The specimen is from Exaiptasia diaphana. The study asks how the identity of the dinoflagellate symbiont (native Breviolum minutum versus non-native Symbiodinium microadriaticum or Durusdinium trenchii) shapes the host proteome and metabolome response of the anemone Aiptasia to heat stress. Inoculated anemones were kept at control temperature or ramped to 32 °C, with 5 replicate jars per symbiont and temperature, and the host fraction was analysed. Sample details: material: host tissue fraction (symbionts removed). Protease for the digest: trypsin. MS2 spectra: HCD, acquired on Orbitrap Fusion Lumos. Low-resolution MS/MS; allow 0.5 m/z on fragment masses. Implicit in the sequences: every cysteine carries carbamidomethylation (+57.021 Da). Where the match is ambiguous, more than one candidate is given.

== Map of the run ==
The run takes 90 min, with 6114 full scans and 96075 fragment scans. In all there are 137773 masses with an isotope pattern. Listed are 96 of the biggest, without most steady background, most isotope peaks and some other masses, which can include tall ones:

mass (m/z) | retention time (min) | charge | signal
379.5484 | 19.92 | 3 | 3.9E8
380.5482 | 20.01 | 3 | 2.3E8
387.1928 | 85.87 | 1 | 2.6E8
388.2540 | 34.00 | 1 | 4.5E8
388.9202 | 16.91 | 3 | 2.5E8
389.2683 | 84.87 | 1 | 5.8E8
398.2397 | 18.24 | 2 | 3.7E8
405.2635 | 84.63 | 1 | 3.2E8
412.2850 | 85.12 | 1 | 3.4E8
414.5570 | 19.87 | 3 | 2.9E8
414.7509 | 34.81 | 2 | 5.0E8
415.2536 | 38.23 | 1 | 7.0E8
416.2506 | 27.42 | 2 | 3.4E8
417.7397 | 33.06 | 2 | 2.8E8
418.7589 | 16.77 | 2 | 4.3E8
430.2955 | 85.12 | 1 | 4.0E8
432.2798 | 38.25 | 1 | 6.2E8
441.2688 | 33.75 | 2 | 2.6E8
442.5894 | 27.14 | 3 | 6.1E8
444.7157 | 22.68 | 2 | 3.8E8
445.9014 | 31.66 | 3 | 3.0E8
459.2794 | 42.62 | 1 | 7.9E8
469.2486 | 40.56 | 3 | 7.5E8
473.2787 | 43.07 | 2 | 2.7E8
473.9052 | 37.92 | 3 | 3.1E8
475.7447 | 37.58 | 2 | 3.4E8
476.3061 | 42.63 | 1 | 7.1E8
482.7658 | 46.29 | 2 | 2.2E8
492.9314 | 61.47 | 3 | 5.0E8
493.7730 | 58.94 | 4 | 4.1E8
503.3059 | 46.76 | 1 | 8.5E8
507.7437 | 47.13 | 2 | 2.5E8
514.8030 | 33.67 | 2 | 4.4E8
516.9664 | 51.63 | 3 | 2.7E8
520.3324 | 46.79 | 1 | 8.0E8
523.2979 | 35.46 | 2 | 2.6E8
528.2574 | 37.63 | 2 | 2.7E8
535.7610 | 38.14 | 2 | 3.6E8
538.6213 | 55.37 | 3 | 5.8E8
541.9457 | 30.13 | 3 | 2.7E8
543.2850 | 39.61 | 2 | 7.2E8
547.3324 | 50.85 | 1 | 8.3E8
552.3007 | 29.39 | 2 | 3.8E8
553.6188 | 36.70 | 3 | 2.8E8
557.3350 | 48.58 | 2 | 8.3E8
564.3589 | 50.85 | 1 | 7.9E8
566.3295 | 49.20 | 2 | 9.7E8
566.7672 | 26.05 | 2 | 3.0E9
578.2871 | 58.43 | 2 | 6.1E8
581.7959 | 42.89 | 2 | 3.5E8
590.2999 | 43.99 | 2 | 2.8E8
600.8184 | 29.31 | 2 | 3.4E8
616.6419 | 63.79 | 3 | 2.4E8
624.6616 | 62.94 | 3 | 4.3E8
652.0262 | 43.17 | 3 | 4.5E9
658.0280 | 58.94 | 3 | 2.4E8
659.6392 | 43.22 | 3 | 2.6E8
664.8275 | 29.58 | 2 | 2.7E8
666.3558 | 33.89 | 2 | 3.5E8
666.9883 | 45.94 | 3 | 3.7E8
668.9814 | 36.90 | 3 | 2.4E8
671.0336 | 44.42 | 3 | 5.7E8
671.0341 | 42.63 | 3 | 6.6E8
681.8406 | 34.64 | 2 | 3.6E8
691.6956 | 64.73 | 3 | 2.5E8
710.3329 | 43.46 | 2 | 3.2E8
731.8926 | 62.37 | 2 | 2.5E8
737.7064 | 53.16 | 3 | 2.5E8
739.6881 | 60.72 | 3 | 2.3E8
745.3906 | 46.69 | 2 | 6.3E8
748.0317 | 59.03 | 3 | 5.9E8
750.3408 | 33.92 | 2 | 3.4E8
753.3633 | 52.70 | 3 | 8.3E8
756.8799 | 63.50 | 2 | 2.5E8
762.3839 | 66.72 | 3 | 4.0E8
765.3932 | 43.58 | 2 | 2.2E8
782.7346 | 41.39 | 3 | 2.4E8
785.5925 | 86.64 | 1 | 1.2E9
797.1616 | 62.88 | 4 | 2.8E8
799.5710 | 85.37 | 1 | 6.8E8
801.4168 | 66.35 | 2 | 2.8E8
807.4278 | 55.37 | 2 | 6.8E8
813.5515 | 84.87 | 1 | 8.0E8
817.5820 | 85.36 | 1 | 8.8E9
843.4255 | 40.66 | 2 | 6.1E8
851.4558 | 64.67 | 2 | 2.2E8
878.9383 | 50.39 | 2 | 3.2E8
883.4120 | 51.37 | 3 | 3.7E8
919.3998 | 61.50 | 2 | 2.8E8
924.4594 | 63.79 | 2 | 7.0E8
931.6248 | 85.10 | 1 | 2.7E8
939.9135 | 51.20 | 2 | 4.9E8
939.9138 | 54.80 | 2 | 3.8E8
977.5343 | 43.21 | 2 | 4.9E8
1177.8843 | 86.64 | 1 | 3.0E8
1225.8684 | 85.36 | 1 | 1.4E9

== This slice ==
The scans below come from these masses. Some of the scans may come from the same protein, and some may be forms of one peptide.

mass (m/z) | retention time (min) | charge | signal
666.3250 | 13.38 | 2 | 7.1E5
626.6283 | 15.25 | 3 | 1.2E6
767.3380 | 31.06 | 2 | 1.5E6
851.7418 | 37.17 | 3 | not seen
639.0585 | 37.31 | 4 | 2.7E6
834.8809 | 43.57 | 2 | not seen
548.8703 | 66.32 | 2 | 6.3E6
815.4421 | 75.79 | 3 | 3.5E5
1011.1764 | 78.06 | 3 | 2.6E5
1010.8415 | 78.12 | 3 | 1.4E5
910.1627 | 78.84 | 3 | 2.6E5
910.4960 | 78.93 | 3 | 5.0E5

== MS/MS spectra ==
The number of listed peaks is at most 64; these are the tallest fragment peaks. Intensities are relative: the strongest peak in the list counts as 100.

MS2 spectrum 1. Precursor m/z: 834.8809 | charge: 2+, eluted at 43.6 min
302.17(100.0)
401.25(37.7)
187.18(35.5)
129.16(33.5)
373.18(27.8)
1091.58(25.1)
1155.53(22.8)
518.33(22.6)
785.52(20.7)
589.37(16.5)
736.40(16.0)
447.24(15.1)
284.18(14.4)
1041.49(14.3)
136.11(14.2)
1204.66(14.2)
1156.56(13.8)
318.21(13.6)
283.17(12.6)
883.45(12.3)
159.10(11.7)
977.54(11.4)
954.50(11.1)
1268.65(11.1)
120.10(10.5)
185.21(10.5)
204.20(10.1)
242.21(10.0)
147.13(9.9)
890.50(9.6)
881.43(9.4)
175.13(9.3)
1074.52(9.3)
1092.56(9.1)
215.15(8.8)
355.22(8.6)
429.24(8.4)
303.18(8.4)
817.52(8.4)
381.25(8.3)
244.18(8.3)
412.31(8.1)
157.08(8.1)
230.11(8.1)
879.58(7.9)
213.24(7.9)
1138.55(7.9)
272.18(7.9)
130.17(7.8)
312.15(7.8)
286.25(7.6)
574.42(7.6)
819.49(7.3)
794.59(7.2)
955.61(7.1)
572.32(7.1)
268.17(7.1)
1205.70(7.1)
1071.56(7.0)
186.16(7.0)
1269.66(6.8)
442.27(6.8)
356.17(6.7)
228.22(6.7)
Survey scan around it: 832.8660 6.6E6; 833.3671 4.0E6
Interpreted peaks: 147.13 [y1 +K], 204.20 [y2 +G], 318.21 [y3 +N], 447.24 [y4 +E], 518.33 [y5 +A], 589.37 [y6 +A], 736.40 [y7 +F], 883.45 [y8 +M(+15.99)], 442.27 [y8 2+], 954.50 [y9 +A], 1041.49 [y10 +S], 1155.53 [y11 +N], 1268.65 [y12 +I], 187.18 [b2 +DA], 302.17 [b3 +D], 401.25 [b4 +V], 129.16 [y1-H2O], 429.24 [y4-H2O], 572.32 [y6-NH3], 1138.55 [y11-NH3], 284.18 [b3-H2O], 1204.66 [b12-H2O], 159.10 [a2], 373.18 [a4], 120.10 [Imm-F], 955.61 [y9 isotope], 1156.56 [y11 isotope], 1269.66 [y12 isotope]
Sequence: DADVINSAM(+15.99)FAAENGK
Probability correct: 99%

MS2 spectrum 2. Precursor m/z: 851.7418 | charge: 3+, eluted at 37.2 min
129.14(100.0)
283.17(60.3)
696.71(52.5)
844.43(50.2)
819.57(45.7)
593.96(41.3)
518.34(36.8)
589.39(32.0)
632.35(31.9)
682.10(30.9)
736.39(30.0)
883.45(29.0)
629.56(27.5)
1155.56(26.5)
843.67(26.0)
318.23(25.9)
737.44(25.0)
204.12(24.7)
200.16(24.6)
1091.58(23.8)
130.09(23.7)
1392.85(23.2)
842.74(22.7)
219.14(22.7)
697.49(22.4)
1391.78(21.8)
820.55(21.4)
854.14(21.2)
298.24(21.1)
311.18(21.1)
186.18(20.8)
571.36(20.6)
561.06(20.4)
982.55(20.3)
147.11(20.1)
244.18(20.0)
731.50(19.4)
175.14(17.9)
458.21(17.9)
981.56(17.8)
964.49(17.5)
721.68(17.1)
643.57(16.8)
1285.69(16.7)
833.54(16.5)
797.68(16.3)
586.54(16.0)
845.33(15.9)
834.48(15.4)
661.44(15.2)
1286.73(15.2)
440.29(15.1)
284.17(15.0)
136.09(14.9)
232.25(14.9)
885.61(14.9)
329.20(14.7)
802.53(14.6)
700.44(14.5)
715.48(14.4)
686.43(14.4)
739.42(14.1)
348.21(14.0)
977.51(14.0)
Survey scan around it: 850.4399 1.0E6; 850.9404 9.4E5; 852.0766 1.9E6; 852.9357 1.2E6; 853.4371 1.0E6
Compared with scan 1, the neutral mass is about 884.46 Da heavier. Shared peaks include that scan's y1, y2, y3, y5, y6, y7, y8 and y11. Shifted by that mass: scan 1's b4 to 1285.69 (b12 here).
Interpreted peaks: 147.11 [y1 +K], 204.12 [y2 +G], 318.23 [y3 +N], 518.34 [y5 +AE], 589.39 [y6 +A], 736.39 [y7 +F], 883.45 [y8 +M(+15.99)], 1155.56 [y11 +NSA], 200.16 [b2 +AK], 329.20 [b3 +E], 458.21 [b4 +E], 571.36 [b5 +I], 700.44 [b6 +E], 885.61 [b8 +GK], 593.96 [b11 2+ +DAD], 1285.69 [b12 +V], 643.57 [b12 2+], 129.14 [y1-H2O], 186.18 [y2-H2O], 311.18 [b3-H2O], 440.29 [b4-H2O], 739.42 [b7-H2O], 982.55 [b9-H2O], 1286.73 [b12 isotope]
Sequence: AKEEIEGKDADVINSAM(+15.99)FAAENGK
Probability correct: 99%

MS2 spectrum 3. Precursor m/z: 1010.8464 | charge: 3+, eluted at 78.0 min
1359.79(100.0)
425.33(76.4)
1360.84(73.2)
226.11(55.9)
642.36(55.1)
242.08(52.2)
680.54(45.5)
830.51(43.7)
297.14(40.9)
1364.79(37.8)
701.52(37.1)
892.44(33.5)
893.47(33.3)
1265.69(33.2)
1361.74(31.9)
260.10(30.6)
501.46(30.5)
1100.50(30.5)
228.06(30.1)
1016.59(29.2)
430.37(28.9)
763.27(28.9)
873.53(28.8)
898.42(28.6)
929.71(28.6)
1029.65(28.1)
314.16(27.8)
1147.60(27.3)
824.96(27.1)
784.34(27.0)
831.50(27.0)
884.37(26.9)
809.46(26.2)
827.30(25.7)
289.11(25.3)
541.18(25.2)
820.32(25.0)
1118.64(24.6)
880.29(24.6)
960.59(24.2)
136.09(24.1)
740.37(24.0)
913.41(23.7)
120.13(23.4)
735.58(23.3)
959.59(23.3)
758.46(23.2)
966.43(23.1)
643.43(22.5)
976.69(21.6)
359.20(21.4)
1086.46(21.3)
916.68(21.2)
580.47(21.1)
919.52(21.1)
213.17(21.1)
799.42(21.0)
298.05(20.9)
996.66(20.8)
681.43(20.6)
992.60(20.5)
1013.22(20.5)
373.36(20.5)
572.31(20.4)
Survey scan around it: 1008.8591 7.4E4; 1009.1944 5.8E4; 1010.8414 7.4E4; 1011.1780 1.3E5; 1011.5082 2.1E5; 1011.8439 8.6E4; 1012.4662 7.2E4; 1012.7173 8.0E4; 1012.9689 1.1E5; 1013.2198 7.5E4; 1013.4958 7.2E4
Interpreted peaks: 373.36 [y3 +LLK], 430.37 [y4 +G], 501.46 [y5 +A], 701.52 [y7 +SL], 830.51 [y8 +E], 929.71 [y9 +V], 1016.59 [y10 +S], 1147.60 [y11 +M], 1359.79 [y13 +PD], 680.54 [y13 2+], 892.44 [y17 2+], 966.43 [y18 2+ +M(+15.99)], 359.20 [b4], 758.46 [b8], 1029.65 [b11 +SAL], 1100.50 [b12 +A], 1265.69 [b25 2+], 992.60 [y19-H2O 2+], 740.37 [b8-H2O], 898.42 [b10-H2O], 242.08 [b3-H2O or y2-H2O], 260.10 [y2 or b3], 827.30 [b9-H2O or b17-H2O 2+], 831.50 [y8 isotope], 1360.84 [y13 isotope]
Sequence: STAVQEAASALAM(+15.99)PQAQPDMSVESLAGLLK
Probability correct: 90%

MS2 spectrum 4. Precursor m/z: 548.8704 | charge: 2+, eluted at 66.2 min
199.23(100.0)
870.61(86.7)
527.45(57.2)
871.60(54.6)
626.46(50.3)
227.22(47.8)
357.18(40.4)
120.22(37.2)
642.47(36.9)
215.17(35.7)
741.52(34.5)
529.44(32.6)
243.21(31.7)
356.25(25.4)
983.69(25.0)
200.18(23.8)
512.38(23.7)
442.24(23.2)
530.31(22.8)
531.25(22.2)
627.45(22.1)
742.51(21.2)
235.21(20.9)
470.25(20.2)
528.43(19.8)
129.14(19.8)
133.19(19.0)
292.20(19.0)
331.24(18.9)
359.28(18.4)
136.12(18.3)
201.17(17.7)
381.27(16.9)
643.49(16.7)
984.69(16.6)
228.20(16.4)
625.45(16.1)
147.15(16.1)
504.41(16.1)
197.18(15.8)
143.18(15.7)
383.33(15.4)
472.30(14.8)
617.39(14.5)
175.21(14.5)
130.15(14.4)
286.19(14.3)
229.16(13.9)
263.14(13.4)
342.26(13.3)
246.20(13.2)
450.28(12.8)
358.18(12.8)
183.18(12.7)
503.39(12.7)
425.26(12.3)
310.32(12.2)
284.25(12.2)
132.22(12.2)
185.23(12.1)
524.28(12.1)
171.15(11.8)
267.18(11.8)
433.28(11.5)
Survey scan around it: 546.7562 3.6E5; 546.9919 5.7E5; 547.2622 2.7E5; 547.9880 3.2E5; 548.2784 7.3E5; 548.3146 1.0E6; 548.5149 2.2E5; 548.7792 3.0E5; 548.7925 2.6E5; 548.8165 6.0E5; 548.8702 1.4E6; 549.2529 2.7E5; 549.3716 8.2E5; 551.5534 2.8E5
Interpreted peaks: 147.15 [y1 +K], 246.20 [y2 +V], 359.28 [y3 +I], 472.30 [y4 +L], 529.44 [y5 +G], 642.47 [y6 +I], 741.52 [y7 +V], 870.61 [y8 +E], 983.69 [y9 +L], 227.22 [b2 +IL], 356.25 [b3 +E], 625.45 [b6 +VIG], 129.14 [y1-H2O], 342.26 [y3-NH3], 512.38 [y5-NH3], 199.23 [a2], 643.49 [y6 isotope], 742.51 [y7 isotope], 871.60 [y8 isotope], 984.69 [y9 isotope]
Sequence: ILEVIGLIVK
Probability correct: 99%

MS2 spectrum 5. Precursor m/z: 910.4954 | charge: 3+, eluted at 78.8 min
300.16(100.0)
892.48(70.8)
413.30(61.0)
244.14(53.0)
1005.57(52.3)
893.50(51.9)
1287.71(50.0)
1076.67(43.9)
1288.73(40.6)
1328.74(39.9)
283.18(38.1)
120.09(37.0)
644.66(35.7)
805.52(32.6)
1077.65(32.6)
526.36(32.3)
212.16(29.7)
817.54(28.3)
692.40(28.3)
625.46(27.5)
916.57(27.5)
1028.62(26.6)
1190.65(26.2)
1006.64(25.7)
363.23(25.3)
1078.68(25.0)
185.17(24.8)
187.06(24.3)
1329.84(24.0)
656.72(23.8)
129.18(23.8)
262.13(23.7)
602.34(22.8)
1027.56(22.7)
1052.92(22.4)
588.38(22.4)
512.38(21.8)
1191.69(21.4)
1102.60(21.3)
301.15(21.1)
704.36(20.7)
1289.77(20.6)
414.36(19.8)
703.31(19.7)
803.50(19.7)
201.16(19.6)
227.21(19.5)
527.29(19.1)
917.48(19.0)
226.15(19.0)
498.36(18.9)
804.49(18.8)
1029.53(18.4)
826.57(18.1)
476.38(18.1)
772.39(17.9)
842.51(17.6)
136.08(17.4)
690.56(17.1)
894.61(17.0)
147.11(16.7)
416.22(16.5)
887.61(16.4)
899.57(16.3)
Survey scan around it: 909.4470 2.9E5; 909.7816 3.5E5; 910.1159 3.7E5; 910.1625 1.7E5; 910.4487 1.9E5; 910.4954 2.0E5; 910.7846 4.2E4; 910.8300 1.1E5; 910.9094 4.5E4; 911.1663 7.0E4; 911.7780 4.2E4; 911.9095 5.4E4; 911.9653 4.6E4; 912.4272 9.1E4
Interpreted peaks: 147.11 [y1 +K], 262.13 [y2 +D], 363.23 [y3 +T], 476.38 [y4 +I], 692.40 [y6 +TD], 805.52 [y7 +I], 892.48 [y8 +S], 1005.57 [y9 +L], 1076.67 [y10 +A], 1190.65 [y11 +N], 1287.71 [y12 +P], 644.66 [y12 2+], 1052.92 [y19 2+], 187.06 [b2 +DA], 300.16 [b3 +L], 413.30 [b4 +L], 526.36 [b5 +L], 625.46 [b6 +V], 1328.74 [b12], 129.18 [y1-H2O], 244.14 [y2-H2O], 498.36 [a5], 120.09 [Imm-F], 414.36 [b4 isotope], 893.50 [y8 isotope], 1006.64 [y9 isotope], 1077.65 [y10 isotope], 1191.69 [y11 isotope], 1288.73 [y12 isotope], 1329.84 [b12 isotope]
Sequence: DALLLVFANKQDLPNALSITDITDK isolated at M+1
Probability correct: 55%
Other contenders: DALLLVFANKQDLPN(+0.98)ALSITDITDK - 35%; DALLLVFAN(+0.98)KQDLPNALSITDITDK - 5%

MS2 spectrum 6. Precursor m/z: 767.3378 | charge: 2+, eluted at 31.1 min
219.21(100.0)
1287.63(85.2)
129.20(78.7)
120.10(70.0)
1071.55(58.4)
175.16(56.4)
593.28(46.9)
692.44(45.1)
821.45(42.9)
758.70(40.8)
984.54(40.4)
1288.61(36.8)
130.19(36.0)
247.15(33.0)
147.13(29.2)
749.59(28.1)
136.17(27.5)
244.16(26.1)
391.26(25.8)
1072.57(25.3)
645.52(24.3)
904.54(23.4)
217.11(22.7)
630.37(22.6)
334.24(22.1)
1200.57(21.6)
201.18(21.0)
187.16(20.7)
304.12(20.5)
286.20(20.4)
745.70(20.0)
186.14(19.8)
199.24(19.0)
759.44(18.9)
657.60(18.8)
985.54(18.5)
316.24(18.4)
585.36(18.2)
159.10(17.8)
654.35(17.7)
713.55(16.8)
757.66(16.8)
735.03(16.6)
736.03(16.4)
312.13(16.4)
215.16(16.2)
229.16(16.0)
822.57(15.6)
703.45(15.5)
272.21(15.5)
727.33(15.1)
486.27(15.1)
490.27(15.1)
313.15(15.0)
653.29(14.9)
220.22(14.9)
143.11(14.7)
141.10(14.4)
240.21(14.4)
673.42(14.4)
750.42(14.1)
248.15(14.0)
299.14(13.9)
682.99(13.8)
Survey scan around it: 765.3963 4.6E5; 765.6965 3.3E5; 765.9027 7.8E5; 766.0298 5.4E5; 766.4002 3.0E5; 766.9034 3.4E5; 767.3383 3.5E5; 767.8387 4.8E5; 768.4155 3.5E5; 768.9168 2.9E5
Interpreted peaks: 175.16 [y1 +R], 391.26 [y3 +TD], 593.28 [y5 +SD], 692.44 [y6 +V], 821.45 [y7 +E], 984.54 [y8 +Y], 1071.55 [y9 +S], 1200.57 [y10 +E], 1287.63 [y11 +S], 247.15 [b2 +FV], 334.24 [b3 +S], 272.21 [y2-H2O], 229.16 [b2-H2O], 316.24 [b3-H2O], 219.21 [a2], 758.70 [parent-H2O 2+], 136.17 [Imm-Y], 822.57 [y7 isotope], 985.54 [y8 isotope], 1072.57 [y9 isotope], 1288.61 [y11 isotope]
Sequence: FVSESYEVSDTDR
Probability correct: 99%

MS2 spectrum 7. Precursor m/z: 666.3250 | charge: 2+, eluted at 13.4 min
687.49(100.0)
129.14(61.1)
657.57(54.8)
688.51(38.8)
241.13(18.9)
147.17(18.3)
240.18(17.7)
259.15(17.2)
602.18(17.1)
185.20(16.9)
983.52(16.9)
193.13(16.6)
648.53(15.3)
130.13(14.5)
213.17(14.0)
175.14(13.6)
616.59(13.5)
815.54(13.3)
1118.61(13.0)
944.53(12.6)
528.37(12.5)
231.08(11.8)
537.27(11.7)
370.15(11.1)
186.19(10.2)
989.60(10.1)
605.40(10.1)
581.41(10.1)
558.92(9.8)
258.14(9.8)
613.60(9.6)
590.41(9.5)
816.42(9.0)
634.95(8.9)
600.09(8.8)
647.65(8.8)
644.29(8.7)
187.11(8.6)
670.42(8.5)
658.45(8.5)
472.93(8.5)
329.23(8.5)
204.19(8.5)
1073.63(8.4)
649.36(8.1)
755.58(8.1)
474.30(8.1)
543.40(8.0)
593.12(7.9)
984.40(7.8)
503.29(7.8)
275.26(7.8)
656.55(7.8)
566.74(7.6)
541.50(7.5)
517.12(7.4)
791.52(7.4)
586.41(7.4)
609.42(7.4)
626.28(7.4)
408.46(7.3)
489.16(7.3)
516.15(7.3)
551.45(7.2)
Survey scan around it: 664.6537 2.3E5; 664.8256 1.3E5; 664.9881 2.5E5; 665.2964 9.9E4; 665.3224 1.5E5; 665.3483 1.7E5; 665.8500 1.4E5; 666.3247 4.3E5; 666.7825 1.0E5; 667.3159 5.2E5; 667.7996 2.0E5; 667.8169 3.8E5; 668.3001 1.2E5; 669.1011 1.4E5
Interpreted peaks: 175.14 [y1 +R], 503.29 [y4 +LSQ], 590.41 [y5 +S], 687.49 [y6 +P], 815.54 [y7 +K], 408.46 [y7 2+], 944.53 [y8 +E], 472.93 [y8 2+], 1073.63 [y9 +E], 537.27 [y9 2+], 259.15 [b2 +EE], 517.12 [b4 +EE], 670.42 [y6-NH3], 241.13 [b2-H2O], 370.15 [b3-H2O], 231.08 [a2], 489.16 [a4], 657.57 [parent-H2O 2+], 688.51 [y6 isotope], 816.42 [y7 isotope]
Sequence: EEEEKPSLSQR
Probability correct: 99%

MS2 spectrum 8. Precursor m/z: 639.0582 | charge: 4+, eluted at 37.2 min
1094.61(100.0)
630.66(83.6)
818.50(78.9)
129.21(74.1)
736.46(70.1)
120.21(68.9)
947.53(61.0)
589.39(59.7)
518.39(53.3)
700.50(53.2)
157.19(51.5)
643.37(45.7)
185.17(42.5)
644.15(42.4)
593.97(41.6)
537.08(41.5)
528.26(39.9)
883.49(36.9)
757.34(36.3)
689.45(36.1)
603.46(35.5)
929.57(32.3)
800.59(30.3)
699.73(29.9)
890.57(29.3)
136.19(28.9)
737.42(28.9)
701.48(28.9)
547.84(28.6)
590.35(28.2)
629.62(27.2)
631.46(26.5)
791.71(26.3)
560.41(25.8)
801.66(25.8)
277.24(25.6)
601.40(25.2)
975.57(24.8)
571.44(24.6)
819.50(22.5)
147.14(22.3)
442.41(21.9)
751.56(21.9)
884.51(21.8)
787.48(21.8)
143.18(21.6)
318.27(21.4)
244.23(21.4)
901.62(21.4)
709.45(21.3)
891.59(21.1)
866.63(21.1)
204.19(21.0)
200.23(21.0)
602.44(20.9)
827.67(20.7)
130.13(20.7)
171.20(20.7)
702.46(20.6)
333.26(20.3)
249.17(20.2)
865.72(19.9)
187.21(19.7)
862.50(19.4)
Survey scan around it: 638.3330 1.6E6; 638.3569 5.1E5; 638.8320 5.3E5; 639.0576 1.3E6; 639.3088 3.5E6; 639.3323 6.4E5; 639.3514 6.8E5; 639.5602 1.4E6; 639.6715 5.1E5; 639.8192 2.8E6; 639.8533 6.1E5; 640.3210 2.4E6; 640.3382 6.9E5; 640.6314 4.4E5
The same neutral mass as scan 2, in a different charge state and at about the same time. Recurring here: scan 2's b12 2+, y1, y2, y3, y5, y6, y7 and y8.
Interpreted peaks: 147.14 [y1 +K], 204.19 [y2 +G], 318.27 [y3 +N], 518.39 [y5 +AE], 589.39 [y6 +A], 736.46 [y7 +F], 883.49 [y8 +M(+15.99)], 442.41 [y8 2+], 200.23 [b2 +AK], 571.44 [b5 +EEI], 593.97 [b11 2+], 643.37 [b12 2+ +V], 800.59 [b15 2+ +INS], 129.21 [y1-H2O], 187.21 [y2-NH3], 791.71 [b15-H2O 2+], 699.73 [y20 3+ or b13 2+], 757.34 [b14 2+ or b7], 120.21 [Imm-F], 590.35 [y6 isotope], 737.42 [y7 isotope], 884.51 [y8 isotope]
Sequence: AKEEIEGKDADVINSAM(+15.99)FAAENGK
Probability correct: 99%

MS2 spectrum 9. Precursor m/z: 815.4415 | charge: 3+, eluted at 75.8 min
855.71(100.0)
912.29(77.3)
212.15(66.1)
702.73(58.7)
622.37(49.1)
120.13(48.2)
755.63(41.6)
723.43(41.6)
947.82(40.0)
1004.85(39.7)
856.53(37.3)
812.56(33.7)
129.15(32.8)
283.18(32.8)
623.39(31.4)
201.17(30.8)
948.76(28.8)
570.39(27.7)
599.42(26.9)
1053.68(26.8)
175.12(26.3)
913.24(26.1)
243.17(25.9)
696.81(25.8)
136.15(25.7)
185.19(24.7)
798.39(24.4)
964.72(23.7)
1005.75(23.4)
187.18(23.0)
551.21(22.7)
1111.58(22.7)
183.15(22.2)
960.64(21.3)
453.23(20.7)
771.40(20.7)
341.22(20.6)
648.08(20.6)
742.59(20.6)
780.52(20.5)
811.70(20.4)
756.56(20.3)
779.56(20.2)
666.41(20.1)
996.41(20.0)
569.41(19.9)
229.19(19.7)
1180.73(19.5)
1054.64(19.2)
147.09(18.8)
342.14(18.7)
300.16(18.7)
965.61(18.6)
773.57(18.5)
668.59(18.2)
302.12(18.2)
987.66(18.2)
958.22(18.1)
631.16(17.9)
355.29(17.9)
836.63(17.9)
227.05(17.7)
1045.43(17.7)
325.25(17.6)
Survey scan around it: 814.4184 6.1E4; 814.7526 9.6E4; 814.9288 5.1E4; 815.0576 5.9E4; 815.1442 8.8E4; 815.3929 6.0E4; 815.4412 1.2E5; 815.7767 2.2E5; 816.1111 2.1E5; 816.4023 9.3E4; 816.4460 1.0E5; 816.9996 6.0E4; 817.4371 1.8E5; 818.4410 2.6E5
Interpreted peaks: 175.12 [y1 +R], 666.41 [y5], 723.43 [y6 +G], 836.63 [y7 +L], 964.72 [y8 +K], 1180.73 [y10 +TD], 755.63 [y13 2+ +TDI], 855.71 [y15 2+ +SI], 912.29 [y16 2+ +L], 947.82 [y17 2+ +A], 1004.85 [y18 2+ +N], 702.73 [y19 3+ +P], 227.05 [b2 +(-17.03)-QD], 551.21 [b5 +LPN], 622.37 [b6 +A], 965.61 [y8 isotope]
Sequence: (-17.03)-QDLPNALSITDITDKLGLHQLR
Probability correct: 99%

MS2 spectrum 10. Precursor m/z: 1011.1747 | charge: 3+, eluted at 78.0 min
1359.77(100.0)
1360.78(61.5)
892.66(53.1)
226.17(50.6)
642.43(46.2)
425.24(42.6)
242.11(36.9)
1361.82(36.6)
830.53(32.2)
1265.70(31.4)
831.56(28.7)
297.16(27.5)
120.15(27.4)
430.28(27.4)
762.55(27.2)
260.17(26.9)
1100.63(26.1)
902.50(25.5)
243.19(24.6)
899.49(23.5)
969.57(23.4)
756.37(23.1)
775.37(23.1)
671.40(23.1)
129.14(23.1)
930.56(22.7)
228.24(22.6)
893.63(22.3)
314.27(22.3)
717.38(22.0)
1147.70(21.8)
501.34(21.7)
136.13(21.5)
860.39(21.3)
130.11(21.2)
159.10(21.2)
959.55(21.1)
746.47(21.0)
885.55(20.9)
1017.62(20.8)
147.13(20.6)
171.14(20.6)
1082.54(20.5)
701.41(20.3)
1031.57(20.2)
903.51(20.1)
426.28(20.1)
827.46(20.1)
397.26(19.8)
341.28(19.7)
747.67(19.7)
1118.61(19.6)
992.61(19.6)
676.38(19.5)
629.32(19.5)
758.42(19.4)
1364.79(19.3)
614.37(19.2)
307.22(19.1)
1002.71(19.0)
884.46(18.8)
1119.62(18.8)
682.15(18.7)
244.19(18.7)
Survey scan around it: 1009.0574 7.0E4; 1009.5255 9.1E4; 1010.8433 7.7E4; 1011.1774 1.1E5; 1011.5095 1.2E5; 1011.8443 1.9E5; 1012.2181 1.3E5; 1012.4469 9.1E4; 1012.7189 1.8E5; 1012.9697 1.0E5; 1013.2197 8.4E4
Interpreted peaks: 147.13 [y1 +K], 430.28 [y4 +GLL], 501.34 [y5 +A], 614.37 [y6 +L], 701.41 [y7 +S], 830.53 [y8 +E], 1147.70 [y11 +MSV], 1359.77 [y13 +PD], 892.66 [y17 2+], 758.42 [b8], 1100.63 [b12], 1265.70 [b25 2+], 129.14 [y1-H2O], 992.61 [y19-H2O 2+], 171.14 [b2-H2O], 242.11 [b3-H2O], 341.28 [b4-H2O], 899.49 [b10-NH3], 1082.54 [b12-H2O], 260.17 [b3 or y2], 827.46 [b9-H2O or b17-H2O 2+], 1360.78 [y13 isotope]
Sequence: STAVQEAASALAM(+15.99)PQAQPDMSVESLAGLLK isolated at M+1
Probability correct: 90%

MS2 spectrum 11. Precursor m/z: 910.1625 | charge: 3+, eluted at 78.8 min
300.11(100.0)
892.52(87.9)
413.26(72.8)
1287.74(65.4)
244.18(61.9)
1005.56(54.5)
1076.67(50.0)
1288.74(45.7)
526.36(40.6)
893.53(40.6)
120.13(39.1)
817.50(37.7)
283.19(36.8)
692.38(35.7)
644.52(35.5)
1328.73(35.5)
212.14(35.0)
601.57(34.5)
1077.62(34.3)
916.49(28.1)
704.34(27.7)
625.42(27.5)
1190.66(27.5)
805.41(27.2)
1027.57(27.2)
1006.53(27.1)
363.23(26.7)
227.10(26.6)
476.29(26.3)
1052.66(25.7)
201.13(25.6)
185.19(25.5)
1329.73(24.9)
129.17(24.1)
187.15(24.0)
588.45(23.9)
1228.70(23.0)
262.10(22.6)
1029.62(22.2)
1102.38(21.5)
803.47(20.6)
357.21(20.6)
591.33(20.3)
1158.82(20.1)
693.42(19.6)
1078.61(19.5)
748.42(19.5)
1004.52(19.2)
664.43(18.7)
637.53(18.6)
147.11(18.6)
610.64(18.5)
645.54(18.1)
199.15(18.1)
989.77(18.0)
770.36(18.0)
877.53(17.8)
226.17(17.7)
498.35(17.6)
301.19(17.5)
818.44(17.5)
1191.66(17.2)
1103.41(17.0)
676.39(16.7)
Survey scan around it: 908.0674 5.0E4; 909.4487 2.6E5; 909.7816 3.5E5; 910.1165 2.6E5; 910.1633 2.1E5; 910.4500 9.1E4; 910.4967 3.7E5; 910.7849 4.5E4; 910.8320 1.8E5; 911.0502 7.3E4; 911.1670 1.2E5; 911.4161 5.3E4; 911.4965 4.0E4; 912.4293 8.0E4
Interpreted peaks: 147.11 [y1 +K], 262.10 [y2 +D], 363.23 [y3 +T], 476.29 [y4 +I], 591.33 [y5 +D], 692.38 [y6 +T], 805.41 [y7 +I], 892.52 [y8 +S], 1005.56 [y9 +L], 1076.67 [y10 +A], 1190.66 [y11 +N], 1287.74 [y12 +P], 644.52 [y12 2+], 1052.66 [y19 2+], 1102.38 [y20 2+ +V], 1158.82 [y21 2+ +L], 187.15 [b2 +DA], 300.11 [b3 +L], 413.26 [b4 +L], 526.36 [b5 +L], 625.42 [b6 +V], 1328.73 [b12], 770.36 [b14 2+ +LP], 129.17 [y1-H2O], 244.18 [y2-H2O], 877.53 [y16-H2O 2+], 498.35 [a5], 120.13 [Imm-F], 693.42 [y6 isotope], 893.53 [y8 isotope], 1006.53 [y9 isotope], 1077.62 [y10 isotope], 1191.66 [y11 isotope], 1288.74 [y12 isotope], 1329.73 [b12 isotope]
Sequence: DALLLVFANKQDLPNALSITDITDK
Probability correct: 99%

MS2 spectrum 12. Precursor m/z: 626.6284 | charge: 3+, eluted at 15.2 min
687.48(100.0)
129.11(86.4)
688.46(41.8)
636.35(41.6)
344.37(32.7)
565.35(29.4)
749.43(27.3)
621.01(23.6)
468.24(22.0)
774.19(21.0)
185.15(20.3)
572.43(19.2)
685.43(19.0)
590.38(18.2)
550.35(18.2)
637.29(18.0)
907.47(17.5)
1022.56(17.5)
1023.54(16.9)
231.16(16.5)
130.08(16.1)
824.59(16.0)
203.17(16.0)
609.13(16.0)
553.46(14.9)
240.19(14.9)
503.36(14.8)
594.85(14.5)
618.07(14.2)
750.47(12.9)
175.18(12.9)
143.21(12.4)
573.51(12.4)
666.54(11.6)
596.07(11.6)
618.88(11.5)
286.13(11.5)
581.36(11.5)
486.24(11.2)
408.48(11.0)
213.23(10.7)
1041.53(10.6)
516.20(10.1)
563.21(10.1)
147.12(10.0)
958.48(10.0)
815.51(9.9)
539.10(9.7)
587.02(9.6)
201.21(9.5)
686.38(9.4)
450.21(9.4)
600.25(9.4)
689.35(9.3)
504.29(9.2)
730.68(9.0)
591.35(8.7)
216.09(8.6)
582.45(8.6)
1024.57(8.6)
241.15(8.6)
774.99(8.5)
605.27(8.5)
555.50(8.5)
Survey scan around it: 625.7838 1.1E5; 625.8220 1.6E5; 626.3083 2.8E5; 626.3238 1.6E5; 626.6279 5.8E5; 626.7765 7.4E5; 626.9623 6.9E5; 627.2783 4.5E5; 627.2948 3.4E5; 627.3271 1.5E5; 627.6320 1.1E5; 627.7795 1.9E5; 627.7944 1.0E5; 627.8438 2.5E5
Compared with scan 7, this peptide measures about 546.23 Da heavier. Recurring here: scan 7's y1, y4, y5, y6, y7 and y7 2+.
Interpreted peaks: 175.18 [y1 +R], 503.36 [y4 +LSQ], 590.38 [y5 +S], 687.48 [y6 +P], 344.37 [y6 2+], 815.51 [y7 +K], 408.48 [y7 2+], 666.54 [y11 2+], 730.68 [y12 2+ +K], 774.19 [y13 2+ +S], 824.59 [y14 2+ +T], 231.16 [b2 +DD], 572.43 [y5-H2O], 203.17 [a2], 621.01 [parent-H2O 3+], 591.35 [y5 isotope]
Sequence: DDTSKEEEEKPSLSQR
Probability correct: 99%

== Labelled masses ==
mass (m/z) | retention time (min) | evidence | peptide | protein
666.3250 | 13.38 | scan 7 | EEEEKPSLSQR | Uncharacterized protein (A0A913X7A5)
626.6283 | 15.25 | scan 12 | DDTSKEEEEKPSLSQR | Uncharacterized protein (A0A913X7A5)
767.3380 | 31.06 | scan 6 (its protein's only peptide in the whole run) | FVSESYEVSDTDR | CDK5 regulatory subunit-associated protein 3 (A0A913WRS4) (rests on one peptide)
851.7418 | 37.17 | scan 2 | AKEEIEGKDADVINSAM(+15.99)FAAENGK | Uncharacterized protein (A0A913X7A5)
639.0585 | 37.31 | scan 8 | AKEEIEGKDADVINSAM(+15.99)FAAENGK | Uncharacterized protein (A0A913X7A5)
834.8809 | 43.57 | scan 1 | DADVINSAM(+15.99)FAAENGK | Uncharacterized protein (A0A913X7A5)
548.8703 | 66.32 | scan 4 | ILEVIGLIVK | Uncharacterized protein (A0A913X7A5)
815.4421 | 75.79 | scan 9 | (-17.03)-QDLPNALSITDITDKLGLHQLR | ADP-ribosylation factor (A0A913XAX8)
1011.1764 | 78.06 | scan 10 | STAVQEAASALAM(+15.99)PQAQPDMSVESLAGLLK isolated at M+1 | Uncharacterized protein (A0A913X7A5)
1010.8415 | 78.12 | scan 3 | STAVQEAASALAM(+15.99)PQAQPDMSVESLAGLLK | Uncharacterized protein (A0A913X7A5)
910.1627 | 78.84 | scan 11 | DALLLVFANKQDLPNALSITDITDK | ADP-ribosylation factor (A0A913XAX8)
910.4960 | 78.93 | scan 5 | DALLLVFANKQDLPNALSITDITDK isolated at M+1 (uncertain) | ADP-ribosylation factor (A0A913XAX8)

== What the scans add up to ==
- Scans 1, 2, 3, 4, 7, 8, 10 and 12: 6 peptides of Uncharacterized protein (A0A913X7A5). These scans cover residues 35-58, 79-108, 128-137 and 220-235 of its 275 residues.
- Scans 5, 9 and 11: 2 peptides of ADP-ribosylation factor (A0A913XAX8). These scans cover residues 118-149 of its 179 residues.